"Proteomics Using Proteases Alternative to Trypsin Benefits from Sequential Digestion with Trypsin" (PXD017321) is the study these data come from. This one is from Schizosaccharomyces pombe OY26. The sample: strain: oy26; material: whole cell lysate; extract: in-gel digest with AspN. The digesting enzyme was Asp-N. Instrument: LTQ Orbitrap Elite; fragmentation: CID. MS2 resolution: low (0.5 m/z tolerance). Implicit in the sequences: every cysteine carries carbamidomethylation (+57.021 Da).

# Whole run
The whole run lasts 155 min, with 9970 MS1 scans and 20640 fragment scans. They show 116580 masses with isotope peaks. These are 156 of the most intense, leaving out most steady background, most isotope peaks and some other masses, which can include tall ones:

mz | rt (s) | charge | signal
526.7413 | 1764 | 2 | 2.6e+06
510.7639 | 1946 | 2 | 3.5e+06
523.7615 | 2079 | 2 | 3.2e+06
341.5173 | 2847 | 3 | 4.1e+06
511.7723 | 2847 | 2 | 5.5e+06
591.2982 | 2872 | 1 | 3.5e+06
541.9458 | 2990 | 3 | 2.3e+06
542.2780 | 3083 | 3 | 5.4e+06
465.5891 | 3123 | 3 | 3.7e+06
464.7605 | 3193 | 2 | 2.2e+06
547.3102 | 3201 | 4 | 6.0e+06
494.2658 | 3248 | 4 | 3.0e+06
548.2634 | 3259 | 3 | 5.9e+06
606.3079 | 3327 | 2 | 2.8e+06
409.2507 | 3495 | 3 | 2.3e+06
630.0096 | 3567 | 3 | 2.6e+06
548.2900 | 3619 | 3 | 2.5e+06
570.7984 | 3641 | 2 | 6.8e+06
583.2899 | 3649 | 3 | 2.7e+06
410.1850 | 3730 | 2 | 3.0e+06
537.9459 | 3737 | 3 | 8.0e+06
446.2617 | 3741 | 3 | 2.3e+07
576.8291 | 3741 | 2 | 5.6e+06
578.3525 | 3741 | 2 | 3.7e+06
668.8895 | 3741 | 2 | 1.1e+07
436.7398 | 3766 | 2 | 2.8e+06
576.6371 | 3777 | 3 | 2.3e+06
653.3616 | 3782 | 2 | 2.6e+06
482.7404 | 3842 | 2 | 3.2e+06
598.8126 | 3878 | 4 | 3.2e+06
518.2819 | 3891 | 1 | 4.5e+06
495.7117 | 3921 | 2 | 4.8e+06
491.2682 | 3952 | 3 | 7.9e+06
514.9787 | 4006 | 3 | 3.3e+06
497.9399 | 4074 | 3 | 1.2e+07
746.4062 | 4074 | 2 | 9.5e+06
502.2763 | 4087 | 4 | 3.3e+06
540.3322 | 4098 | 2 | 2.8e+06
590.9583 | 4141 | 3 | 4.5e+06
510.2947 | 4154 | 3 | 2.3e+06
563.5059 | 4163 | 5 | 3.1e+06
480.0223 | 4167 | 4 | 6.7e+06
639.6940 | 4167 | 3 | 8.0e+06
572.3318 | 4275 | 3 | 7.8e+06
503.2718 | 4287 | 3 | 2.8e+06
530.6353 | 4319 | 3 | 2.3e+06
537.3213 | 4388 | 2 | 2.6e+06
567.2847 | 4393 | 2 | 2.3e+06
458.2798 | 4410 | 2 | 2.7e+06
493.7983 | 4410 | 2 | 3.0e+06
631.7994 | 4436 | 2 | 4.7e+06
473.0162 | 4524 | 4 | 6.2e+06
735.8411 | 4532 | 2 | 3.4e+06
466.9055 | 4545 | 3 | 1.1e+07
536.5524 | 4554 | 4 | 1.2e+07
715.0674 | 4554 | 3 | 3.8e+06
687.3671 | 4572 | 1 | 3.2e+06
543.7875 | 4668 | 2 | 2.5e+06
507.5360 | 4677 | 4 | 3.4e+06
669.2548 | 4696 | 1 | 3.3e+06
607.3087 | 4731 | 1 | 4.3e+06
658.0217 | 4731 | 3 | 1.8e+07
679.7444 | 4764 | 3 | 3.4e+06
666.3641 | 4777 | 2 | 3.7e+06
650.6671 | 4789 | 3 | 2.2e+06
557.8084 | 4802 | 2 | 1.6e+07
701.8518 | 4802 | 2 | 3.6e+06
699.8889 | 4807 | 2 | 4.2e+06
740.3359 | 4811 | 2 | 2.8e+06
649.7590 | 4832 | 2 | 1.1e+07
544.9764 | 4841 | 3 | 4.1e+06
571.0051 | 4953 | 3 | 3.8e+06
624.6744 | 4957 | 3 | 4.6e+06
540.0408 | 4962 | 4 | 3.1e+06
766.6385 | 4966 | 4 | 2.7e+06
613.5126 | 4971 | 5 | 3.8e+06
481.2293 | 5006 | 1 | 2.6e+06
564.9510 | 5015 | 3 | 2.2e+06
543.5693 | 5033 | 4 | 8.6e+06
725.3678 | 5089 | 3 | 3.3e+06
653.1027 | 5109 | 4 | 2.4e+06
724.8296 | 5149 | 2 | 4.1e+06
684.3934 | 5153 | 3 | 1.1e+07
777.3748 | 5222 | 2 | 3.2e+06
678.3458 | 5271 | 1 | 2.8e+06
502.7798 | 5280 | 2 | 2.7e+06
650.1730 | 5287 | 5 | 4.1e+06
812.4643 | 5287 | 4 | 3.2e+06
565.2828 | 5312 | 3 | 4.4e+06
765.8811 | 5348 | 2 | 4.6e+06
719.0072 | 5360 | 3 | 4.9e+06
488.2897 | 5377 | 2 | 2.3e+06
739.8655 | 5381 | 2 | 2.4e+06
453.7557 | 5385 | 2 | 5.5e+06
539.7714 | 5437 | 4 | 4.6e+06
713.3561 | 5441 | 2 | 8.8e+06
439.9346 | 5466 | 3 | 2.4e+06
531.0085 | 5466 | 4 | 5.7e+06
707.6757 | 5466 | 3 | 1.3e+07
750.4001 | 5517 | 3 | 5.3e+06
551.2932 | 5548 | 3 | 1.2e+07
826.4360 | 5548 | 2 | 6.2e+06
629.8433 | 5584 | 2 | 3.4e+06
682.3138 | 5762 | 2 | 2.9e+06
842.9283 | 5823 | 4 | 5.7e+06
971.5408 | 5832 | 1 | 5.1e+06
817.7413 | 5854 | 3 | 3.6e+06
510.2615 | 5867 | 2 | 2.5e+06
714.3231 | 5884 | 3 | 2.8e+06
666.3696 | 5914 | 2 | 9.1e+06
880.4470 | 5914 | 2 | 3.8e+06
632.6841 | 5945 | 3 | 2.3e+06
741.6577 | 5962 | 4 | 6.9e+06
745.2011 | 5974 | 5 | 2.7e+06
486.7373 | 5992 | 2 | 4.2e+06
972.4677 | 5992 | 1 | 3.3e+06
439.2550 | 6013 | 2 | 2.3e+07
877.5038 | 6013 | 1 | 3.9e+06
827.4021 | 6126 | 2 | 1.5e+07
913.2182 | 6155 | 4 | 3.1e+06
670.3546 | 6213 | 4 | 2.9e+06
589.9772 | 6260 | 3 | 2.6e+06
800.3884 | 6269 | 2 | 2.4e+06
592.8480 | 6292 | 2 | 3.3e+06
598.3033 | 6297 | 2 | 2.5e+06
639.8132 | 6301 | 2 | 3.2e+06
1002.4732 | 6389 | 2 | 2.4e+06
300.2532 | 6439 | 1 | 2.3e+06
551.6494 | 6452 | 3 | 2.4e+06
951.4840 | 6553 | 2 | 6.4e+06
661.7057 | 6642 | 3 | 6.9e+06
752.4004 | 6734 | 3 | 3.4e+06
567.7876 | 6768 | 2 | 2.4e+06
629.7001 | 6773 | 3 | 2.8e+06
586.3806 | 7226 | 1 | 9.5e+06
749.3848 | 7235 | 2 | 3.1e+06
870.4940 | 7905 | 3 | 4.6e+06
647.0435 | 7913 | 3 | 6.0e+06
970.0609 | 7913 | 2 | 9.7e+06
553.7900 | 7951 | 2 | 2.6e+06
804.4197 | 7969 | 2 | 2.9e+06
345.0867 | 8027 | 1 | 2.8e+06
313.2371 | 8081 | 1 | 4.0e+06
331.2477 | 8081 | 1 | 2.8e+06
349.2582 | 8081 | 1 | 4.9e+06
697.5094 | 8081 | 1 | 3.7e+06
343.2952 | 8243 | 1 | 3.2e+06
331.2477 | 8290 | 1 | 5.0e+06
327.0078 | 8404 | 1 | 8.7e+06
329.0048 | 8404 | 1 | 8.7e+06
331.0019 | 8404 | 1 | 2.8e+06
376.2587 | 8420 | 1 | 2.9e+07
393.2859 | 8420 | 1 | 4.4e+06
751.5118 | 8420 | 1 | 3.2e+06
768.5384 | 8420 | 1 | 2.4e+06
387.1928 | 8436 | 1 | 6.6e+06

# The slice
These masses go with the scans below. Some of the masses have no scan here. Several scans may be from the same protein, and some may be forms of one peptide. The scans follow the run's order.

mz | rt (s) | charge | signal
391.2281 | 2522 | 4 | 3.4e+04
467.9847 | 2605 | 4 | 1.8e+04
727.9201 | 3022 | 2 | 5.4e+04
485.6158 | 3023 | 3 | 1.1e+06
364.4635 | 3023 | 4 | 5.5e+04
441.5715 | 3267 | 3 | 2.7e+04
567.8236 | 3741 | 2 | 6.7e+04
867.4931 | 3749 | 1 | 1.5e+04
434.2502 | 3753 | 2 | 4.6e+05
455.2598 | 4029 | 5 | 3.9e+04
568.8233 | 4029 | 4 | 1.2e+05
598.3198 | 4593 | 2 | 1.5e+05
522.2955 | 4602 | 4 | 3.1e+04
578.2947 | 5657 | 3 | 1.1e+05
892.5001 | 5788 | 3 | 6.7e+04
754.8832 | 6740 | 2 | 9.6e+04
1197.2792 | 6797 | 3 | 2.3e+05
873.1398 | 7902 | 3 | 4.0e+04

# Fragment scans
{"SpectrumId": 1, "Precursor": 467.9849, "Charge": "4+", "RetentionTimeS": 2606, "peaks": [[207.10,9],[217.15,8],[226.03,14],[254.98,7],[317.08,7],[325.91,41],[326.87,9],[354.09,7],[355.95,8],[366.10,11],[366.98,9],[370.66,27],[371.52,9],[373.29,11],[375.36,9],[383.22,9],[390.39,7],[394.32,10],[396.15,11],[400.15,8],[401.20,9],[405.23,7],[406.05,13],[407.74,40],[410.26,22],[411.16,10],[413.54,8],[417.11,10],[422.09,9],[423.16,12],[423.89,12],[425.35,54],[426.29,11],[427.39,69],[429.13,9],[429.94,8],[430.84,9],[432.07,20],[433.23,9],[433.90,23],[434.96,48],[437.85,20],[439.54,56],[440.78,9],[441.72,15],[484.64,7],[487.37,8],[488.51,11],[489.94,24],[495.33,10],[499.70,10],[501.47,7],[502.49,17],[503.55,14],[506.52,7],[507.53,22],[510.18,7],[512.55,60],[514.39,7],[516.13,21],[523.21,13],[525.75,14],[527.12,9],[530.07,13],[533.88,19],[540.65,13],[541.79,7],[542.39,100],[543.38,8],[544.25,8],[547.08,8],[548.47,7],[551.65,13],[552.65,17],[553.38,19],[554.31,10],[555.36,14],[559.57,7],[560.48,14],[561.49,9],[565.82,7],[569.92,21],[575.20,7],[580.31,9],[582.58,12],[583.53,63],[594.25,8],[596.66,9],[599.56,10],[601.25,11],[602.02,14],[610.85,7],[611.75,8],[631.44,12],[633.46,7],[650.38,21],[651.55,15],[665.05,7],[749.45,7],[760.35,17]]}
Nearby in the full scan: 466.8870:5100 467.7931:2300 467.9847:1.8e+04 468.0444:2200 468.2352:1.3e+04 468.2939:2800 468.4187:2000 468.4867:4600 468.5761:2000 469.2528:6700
Assignment: DRTEEEMKTVPKSRY (prob. 0.99)
What each peak is: 425.35 [y3]; 325.91 [y5^2+]; 489.94 [y8^2+]; 650.38 [y5]; 553.38 [y4]; 760.35 [b6]; 555.36 [y9^2+]; 426.29 [y3 iso1]; 373.29 [b3]; 749.45 [y6]

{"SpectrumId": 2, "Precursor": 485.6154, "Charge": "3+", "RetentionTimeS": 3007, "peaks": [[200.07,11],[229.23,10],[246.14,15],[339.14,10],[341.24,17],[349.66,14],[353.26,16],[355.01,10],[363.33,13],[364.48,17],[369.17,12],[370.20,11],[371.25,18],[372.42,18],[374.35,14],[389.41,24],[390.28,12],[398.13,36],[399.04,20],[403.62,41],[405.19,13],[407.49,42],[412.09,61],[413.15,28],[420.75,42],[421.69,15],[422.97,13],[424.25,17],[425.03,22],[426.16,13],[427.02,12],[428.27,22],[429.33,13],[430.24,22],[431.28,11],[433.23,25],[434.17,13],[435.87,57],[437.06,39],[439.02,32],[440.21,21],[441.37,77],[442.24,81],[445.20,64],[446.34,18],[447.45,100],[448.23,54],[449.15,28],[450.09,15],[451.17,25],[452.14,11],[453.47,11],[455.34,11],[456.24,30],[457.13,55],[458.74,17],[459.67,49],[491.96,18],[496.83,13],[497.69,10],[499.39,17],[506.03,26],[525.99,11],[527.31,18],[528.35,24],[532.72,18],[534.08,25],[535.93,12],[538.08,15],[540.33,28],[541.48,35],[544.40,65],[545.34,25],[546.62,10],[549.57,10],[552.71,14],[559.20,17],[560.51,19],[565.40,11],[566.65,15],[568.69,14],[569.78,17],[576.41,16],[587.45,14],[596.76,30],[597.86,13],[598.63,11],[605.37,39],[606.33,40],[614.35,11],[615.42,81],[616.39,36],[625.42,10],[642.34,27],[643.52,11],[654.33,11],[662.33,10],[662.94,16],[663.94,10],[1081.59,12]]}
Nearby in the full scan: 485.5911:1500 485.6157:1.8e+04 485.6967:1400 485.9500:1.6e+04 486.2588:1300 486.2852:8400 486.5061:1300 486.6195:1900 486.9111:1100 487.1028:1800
Assignment: DGKKVNPTAVAKNL (prob. 0.99)
What each peak is: 447.45 [y13^3+ or b9-H2O^2+]; 615.42 [y6]; 442.24 [b13^3+]; 544.40 [y5]; 445.20 [y4]; 407.49 [y8^2+]; 420.75 [b8^2+]; 605.37 [b12^2+]; 616.39 [y6 iso1]; 541.48 [b11^2+]; 456.24 [b9^2+]; 642.34 [b6]; 506.03 [b10^2+]; 545.34 [y5 iso1]; 528.35 [b5]; 446.34 [y4 iso1]; 246.14 [y2]; 374.35 [y3]; 1081.59 [b11]; 643.52 [b6 iso1]

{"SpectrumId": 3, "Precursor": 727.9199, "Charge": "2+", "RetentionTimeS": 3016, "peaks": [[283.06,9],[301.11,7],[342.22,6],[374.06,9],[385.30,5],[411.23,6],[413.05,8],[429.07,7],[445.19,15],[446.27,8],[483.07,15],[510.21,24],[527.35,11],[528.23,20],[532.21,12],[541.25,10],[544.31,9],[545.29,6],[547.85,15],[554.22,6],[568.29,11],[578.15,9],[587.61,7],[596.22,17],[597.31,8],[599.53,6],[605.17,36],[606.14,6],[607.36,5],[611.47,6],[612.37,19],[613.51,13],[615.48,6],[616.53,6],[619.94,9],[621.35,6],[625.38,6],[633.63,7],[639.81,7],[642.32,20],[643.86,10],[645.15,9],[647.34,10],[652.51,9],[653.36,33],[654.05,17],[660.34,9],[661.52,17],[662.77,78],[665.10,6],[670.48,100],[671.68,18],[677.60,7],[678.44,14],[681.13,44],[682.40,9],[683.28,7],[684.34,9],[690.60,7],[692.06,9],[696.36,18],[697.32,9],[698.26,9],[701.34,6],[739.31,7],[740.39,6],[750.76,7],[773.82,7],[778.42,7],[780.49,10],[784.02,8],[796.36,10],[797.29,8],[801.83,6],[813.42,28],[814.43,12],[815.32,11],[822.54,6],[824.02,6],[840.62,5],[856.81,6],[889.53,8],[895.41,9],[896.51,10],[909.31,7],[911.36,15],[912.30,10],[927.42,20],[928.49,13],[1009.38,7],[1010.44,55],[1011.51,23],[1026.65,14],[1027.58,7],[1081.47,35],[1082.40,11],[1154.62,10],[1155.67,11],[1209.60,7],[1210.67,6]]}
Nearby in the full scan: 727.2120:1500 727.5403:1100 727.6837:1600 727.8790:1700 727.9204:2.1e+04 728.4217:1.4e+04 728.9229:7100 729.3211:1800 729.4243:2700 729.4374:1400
The same neutral mass as scan 2, at another charge and at about the same time. Recurring here: that scan's b5, b6, b11, b12^2+, y3, y4 and y5.
Assignment: DGKKVNPTAVAKNL (prob. 0.99)
What each peak is: 670.48 [y13^2+]; 662.77 [b13^2+]; 1010.44 [b10]; 605.17 [b12^2+]; 1081.47 [b11]; 813.42 [y8]; 510.21 [b5-H2O]; 1011.51 [b10 iso1]; 642.32 [b6]; 528.23 [b5]; 927.42 [y9]; 911.36 [b9]; 445.19 [y4]; 1026.65 [y10]; 928.49 [y9 iso1]; 814.43 [y8 iso1]; 1082.40 [b11 iso1]; 1154.62 [y11]; 912.30 [b9 iso1]; 796.36 [y8-NH3]; 283.06 [b3-H2O]; 544.31 [y5]; 374.06 [y3]; 1027.58 [y10 iso1]; 739.31 [b7]; 1209.60 [b12]; 301.11 [b3]; 429.07 [b4]; 625.38 [b6-NH3]; 1210.67 [b12 iso1]; 411.23 [b4-H2O]

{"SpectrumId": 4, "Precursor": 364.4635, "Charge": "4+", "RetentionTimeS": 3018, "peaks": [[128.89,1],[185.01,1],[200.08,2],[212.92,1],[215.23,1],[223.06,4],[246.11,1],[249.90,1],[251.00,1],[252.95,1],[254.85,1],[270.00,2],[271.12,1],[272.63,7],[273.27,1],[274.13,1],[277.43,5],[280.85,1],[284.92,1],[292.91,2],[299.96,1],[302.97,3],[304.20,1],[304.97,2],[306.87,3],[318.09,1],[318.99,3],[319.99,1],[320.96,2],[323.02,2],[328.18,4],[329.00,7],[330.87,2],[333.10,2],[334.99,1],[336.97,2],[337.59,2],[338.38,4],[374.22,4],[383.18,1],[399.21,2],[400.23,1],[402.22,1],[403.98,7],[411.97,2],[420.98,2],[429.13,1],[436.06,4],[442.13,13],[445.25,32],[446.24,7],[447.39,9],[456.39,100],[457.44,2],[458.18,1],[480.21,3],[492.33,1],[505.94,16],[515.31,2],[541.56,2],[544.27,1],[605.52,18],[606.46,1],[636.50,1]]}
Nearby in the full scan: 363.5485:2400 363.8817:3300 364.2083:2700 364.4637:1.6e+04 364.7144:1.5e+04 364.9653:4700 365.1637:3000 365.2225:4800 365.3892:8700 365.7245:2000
The same neutral mass as scan 3, at another charge and at about the same time. Recurring here: scan 3's b12^2+, y3 and y4.
Assignment: DGKKVNPTAVAKNL (prob. 0.99)
What each peak is: 456.39 [b9^2+]; 445.25 [y4]; 605.52 [b12^2+]; 505.94 [b10^2+]; 442.13 [b13^3+]; 447.39 [b9-H2O^2+ or y13^3+]; 446.24 [y4 iso1]; 374.22 [y3]

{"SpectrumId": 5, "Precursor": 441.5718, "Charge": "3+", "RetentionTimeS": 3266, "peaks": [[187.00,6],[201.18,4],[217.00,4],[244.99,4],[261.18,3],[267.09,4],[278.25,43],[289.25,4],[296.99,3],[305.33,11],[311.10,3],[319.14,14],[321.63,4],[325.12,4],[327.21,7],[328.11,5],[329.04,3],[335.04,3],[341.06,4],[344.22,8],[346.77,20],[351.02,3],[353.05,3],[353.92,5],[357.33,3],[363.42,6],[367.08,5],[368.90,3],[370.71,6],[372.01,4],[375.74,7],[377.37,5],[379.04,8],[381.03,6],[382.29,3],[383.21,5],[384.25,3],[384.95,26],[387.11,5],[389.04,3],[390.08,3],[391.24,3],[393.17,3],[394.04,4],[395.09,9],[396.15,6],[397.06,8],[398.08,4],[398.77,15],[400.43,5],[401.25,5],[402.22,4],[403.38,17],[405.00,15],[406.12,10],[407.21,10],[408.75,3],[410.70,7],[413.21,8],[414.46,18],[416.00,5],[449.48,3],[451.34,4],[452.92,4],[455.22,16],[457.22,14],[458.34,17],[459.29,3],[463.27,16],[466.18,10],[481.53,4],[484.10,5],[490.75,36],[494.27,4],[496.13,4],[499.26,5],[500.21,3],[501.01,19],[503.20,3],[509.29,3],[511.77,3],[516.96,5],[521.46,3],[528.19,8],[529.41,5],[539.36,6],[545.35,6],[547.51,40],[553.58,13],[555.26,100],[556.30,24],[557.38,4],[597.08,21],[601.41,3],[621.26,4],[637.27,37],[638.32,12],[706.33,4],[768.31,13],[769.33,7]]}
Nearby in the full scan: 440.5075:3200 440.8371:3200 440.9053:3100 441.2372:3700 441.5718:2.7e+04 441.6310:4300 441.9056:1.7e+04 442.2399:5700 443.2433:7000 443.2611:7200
Assignment: DVERHMPGLIR (prob. 0.99)
What each peak is: 555.26 [y5 or y9^2+]; 278.25 [y5^2+]; 637.27 [b5]; 490.75 [y8^2+]; 384.95 [b6^2+]; 458.34 [y4]; 403.38 [y10^3+ or y7-H2O^2+]; 319.14 [b5^2+]; 768.31 [b6]; 638.32 [b5 iso1]; 344.22 [b3]; 769.33 [b6 iso1]; 401.25 [y3]; 459.29 [y4 iso1]

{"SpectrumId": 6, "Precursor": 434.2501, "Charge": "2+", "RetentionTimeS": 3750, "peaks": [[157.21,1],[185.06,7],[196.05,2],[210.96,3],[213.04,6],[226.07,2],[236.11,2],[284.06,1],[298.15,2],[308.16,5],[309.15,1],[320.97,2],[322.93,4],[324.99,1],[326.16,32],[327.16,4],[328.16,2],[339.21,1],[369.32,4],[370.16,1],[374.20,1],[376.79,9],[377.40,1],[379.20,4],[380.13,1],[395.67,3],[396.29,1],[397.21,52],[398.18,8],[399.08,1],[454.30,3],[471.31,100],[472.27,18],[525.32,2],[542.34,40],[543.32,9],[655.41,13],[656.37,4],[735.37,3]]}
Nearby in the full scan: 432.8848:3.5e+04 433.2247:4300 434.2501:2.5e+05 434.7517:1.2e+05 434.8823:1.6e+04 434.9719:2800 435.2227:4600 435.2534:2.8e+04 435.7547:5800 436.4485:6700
Assignment: DPLAPKLN (prob. 0.99)
What each peak is: 471.31 [y4]; 397.21 [b4]; 542.34 [y5]; 326.16 [b3]; 472.27 [y4 iso1]; 655.41 [y6]; 543.32 [y5 iso1]; 376.79 [y7^2+]; 398.18 [b4 iso1]; 185.06 [a2]; 213.04 [b2]; 308.16 [b3-H2O]; 656.37 [y6 iso1]; 379.20 [b4-H2O]; 454.30 [y4-NH3]; 374.20 [y3]; 380.13 [b4-H2O iso1]

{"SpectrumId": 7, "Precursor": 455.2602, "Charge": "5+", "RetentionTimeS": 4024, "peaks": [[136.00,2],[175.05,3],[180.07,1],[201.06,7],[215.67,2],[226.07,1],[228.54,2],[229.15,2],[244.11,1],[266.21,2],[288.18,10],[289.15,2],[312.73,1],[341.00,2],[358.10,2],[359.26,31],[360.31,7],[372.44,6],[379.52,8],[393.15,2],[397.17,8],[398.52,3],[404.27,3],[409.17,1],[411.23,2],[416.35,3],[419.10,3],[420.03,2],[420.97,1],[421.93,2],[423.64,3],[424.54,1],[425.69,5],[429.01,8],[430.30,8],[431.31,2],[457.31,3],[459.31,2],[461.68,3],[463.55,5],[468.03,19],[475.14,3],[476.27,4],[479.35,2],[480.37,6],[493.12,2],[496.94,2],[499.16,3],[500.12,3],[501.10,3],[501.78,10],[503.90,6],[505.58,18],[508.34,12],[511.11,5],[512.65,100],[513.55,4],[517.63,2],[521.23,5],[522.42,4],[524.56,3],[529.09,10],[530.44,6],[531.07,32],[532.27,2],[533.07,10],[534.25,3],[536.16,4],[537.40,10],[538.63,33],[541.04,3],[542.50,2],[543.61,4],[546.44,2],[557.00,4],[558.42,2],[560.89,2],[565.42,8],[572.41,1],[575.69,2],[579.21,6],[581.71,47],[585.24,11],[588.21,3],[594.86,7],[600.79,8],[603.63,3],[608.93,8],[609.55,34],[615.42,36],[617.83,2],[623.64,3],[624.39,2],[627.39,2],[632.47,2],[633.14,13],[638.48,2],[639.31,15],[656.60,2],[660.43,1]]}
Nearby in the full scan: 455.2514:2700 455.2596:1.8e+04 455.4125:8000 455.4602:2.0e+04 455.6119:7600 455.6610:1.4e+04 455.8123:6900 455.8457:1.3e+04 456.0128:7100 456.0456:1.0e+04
Assignment: DKAIKRWTIRNMVETAAIR (prob. 0.99)
What each peak is: 581.71 [b14^3+]; 615.42 [b15^3+]; 538.63 [b13^3+]; 531.07 [y5]; 359.26 [y3]; 505.58 [b12^3+]; 288.18 [y2]; 430.30 [y4]; 360.31 [y3 iso1]; 175.05 [y1]; 532.27 [y5 iso1]; 431.31 [y4 iso1]

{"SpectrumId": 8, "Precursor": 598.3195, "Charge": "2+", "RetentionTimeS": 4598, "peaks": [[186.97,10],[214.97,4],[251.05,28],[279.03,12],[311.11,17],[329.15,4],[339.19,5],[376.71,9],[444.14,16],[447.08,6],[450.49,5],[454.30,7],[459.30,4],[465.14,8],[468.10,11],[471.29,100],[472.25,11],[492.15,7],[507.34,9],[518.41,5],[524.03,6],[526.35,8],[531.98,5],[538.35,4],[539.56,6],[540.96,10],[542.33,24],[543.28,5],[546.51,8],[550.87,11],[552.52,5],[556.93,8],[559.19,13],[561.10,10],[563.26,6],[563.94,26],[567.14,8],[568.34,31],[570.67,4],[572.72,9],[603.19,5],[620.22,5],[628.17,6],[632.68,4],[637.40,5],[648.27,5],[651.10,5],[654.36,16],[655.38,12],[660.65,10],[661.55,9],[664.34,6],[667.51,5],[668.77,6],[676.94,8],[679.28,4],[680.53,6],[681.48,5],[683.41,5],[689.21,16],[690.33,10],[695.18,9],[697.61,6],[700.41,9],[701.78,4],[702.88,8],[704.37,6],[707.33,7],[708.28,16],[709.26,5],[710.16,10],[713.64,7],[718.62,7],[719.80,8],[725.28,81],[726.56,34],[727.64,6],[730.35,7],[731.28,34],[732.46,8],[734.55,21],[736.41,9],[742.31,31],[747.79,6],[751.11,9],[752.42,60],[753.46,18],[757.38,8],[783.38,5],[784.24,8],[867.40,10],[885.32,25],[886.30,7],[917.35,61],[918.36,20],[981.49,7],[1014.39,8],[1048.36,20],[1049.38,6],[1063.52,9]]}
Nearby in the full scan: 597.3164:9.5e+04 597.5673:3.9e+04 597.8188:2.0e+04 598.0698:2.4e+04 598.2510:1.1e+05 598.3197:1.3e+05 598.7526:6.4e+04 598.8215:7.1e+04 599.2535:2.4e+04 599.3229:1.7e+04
Compared with scan 6, the neutral mass is about 328.14 Da heavier. Shared peaks include that scan's y4, y5, y6 and y7^2+. Moved by the same mass: that scan's b3 to 654.36 (b6 here), b4 to 725.28 (b7 here).
Assignment: DVNDPLAPKLN (prob. 0.99)
What each peak is: 471.29 [y4]; 725.28 [b7]; 752.42 [y7]; 542.33 [y5]; 753.46 [y7 iso1]; 311.11 [b3-H2O]; 654.36 [b6]; 444.14 [b4]; 708.28 [b7-NH3]; 655.38 [y6]; 472.25 [y4 iso1]; 540.96 [y10^2+]; 867.40 [y8]; 376.71 [y7^2+]; 1063.52 [b10]; 454.30 [y4-NH3]; 981.49 [y9]; 707.33 [b7-H2O]; 543.28 [y5 iso1]; 709.26 [b7-NH3 iso1]; 329.15 [b3]

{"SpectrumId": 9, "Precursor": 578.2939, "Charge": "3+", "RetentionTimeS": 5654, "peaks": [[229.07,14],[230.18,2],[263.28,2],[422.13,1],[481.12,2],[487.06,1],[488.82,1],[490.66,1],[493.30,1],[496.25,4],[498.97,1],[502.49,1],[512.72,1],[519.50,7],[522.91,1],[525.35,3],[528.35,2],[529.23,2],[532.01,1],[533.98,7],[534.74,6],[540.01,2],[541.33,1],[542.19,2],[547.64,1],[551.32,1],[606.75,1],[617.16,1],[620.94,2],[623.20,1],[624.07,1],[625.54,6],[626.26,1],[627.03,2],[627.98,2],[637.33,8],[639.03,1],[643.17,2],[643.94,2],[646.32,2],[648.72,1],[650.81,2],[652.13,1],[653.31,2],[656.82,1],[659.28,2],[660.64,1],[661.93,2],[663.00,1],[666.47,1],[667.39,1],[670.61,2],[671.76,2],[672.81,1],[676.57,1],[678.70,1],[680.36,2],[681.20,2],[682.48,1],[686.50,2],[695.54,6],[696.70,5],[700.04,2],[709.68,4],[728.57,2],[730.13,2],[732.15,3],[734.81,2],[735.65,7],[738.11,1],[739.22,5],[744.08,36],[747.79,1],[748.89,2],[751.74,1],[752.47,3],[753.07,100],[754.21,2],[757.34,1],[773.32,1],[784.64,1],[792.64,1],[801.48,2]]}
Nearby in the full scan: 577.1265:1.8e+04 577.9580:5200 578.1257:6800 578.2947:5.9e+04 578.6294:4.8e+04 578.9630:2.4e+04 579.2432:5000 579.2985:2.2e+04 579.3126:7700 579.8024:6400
Assignment: DPSVHKWFYISGSPL (prob. 0.50)
What each peak is: 753.07 [b13^2+]; 744.08 [b13-H2O^2+]; 229.07 [y2]; 637.33 [b10^2+]; 801.48 [b14^2+]

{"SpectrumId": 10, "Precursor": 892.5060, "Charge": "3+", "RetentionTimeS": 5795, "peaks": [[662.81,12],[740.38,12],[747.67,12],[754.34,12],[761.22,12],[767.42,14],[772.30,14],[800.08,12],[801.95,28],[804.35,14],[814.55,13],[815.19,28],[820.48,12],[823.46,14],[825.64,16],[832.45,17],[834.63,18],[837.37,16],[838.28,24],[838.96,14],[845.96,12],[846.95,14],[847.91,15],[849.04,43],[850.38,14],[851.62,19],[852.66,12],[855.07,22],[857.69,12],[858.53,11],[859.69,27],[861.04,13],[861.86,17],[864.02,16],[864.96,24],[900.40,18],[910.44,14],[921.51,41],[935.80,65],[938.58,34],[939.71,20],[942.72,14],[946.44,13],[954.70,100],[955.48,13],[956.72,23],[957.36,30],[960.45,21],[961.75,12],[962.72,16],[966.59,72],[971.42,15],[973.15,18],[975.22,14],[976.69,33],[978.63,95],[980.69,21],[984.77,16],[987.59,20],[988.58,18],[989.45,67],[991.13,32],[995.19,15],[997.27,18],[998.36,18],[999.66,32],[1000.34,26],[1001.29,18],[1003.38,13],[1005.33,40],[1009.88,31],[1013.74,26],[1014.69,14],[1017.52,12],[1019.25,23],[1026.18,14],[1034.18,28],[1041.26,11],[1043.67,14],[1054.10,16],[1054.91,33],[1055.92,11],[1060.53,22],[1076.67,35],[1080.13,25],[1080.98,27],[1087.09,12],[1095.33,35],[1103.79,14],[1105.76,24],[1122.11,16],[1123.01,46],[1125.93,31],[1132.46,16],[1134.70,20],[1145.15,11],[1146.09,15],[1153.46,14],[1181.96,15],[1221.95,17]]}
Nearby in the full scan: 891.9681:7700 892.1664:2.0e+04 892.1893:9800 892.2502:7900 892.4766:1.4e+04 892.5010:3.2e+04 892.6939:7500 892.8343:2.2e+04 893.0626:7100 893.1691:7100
Assignment: none found

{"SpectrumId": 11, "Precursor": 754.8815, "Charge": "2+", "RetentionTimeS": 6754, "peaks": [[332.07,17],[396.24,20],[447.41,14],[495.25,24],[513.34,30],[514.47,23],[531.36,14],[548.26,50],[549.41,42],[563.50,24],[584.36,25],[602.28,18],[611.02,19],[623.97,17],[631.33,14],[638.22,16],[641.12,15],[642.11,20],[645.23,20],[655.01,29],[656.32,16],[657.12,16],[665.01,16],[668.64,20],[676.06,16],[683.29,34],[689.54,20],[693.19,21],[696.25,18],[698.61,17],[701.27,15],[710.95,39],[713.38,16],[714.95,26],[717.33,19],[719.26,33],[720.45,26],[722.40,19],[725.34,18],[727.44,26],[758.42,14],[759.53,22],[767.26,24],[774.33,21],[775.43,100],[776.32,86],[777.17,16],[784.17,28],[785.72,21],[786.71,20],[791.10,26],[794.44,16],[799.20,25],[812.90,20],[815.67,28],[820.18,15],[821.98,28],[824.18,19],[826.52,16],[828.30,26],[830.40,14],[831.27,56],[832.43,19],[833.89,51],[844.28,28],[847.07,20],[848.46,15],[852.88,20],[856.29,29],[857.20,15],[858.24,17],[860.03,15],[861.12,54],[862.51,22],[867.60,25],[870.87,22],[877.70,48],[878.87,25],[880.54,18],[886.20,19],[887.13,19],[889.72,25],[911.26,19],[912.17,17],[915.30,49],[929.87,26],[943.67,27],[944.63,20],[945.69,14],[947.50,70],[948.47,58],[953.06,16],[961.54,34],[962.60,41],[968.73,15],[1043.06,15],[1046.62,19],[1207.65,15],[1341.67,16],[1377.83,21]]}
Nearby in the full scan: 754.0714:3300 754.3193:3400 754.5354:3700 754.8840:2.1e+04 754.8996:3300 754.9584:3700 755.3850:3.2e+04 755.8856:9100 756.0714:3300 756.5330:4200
Assignment: DFSLVNVSVTGSVAN (prob. 0.95)
What each peak is: 775.43 [b7]; 947.50 [y10]; 548.26 [y6]; 961.54 [b9]; 862.51 [b8]; 1046.62 [y11]; 717.33 [y8-NH3]; 332.07 [b3-H2O]; 758.42 [b7-NH3]

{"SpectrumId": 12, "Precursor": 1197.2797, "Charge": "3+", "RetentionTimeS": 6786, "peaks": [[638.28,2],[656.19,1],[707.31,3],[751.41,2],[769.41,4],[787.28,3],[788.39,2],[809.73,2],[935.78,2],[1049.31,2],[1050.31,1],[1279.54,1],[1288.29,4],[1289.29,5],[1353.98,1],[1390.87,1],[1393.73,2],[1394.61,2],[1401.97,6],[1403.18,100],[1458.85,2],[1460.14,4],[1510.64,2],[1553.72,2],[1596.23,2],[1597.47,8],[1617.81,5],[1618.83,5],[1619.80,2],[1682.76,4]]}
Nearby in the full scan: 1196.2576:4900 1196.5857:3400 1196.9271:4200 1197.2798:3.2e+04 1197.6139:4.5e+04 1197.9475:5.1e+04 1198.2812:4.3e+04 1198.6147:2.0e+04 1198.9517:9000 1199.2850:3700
Assignment: DPSVSSTIPPAQELAPAPVDPSVHKWFYISGSPL (prob. 0.60)
What each peak is: 1617.81 [y14]; 1618.83 [y14 iso1]; 769.41 [b8-H2O]; 787.28 [b8]; 1596.23 [y30^2+]; 1049.31 [y19^2+]; 788.39 [b8 iso1]

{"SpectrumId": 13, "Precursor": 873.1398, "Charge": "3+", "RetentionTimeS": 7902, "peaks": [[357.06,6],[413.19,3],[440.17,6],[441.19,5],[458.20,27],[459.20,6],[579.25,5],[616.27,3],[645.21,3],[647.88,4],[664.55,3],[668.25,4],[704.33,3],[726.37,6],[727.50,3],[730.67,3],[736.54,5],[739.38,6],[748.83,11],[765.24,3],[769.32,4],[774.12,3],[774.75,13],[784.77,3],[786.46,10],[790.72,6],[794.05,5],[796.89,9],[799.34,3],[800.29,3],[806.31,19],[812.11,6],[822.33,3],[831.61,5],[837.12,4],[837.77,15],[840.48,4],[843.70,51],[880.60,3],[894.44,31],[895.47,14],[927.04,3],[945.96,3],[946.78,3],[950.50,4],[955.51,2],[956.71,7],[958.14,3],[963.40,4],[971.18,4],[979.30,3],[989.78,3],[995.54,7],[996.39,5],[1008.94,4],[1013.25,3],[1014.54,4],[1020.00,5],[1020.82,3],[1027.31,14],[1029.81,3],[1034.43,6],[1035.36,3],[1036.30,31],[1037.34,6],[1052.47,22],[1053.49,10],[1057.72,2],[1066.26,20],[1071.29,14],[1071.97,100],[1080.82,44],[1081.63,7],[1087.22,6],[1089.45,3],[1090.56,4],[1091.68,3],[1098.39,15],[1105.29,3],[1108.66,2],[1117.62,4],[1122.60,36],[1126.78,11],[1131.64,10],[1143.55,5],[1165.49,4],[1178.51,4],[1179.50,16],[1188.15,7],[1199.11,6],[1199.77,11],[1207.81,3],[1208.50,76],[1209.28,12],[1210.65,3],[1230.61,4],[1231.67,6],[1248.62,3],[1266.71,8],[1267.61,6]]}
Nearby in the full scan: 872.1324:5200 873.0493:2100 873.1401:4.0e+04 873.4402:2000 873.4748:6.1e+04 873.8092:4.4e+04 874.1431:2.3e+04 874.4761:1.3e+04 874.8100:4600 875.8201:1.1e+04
Assignment: DQLTPITPLMLALSAGTPAFRGYLA (prob. 0.99)
What each peak is: 1208.50 [b23^2+]; 1080.82 [y21^2+]; 894.44 [y8]; 458.20 [b4]; 1052.47 [y10]; 1098.39 [b21^2+]; 895.47 [y8 iso1]; 1126.78 [b22^2+]; 1053.49 [y10 iso1]; 995.54 [y9]; 357.06 [b3]; 459.20 [b4 iso1]; 726.37 [y6]; 579.25 [y5]; 996.39 [y9 iso1]; 769.32 [b7]; 668.25 [b6]; 1210.65 [y12]; 727.50 [y6 iso1]

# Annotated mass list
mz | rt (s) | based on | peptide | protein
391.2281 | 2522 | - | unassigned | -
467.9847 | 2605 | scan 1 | DRTEEEMKTVPKSRY | gcs1
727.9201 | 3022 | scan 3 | DGKKVNPTAVAKNL | rps2602
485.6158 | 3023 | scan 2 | DGKKVNPTAVAKNL | rps2602
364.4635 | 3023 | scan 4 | DGKKVNPTAVAKNL | rps2602
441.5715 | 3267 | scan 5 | DVERHMPGLIR | ppa1
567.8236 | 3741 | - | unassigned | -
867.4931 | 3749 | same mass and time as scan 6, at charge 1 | DPLAPKLN | ppa1
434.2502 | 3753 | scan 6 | DPLAPKLN | ppa1
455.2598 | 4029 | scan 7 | DKAIKRWTIRNMVETAAIR | rps2602
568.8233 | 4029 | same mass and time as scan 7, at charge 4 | DKAIKRWTIRNMVETAAIR | rps2602
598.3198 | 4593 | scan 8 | DVNDPLAPKLN | ppa1
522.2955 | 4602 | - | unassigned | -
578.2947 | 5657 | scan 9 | DPSVHKWFYISGSPL (only a guess) | ppa1, if the peptide is right
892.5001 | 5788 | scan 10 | unassigned | -
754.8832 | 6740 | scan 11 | DFSLVNVSVTGSVAN | ppa1
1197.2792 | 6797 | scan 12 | DPSVSSTIPPAQELAPAPVDPSVHKWFYISGSPL (uncertain) | ppa1, if the peptide is right
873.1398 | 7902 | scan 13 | DQLTPITPLMLALSAGTPAFRGYLA | gcs1

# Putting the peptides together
- Scans 1 and 13: 2 peptides of Glutamate--cysteine ligase (gcs1, Q09768). These scans cover residues 330-354 and 369-383 of its 669 residues.
- Scans 2, 3, 4 and 7: 2 peptides of Small ribosomal subunit protein eS26B (rps2602, Q9UTG4). These scans cover residues 33-51 and 106-119 of its 119 residues.
- Scans 5, 6, 8 and 11: 4 peptides of Inorganic pyrophosphatase (ppa1, P19117). These scans cover residues 161-171, 175-185 and 241-255 of its 289 residues. Scans 9 and 12 may belong here too.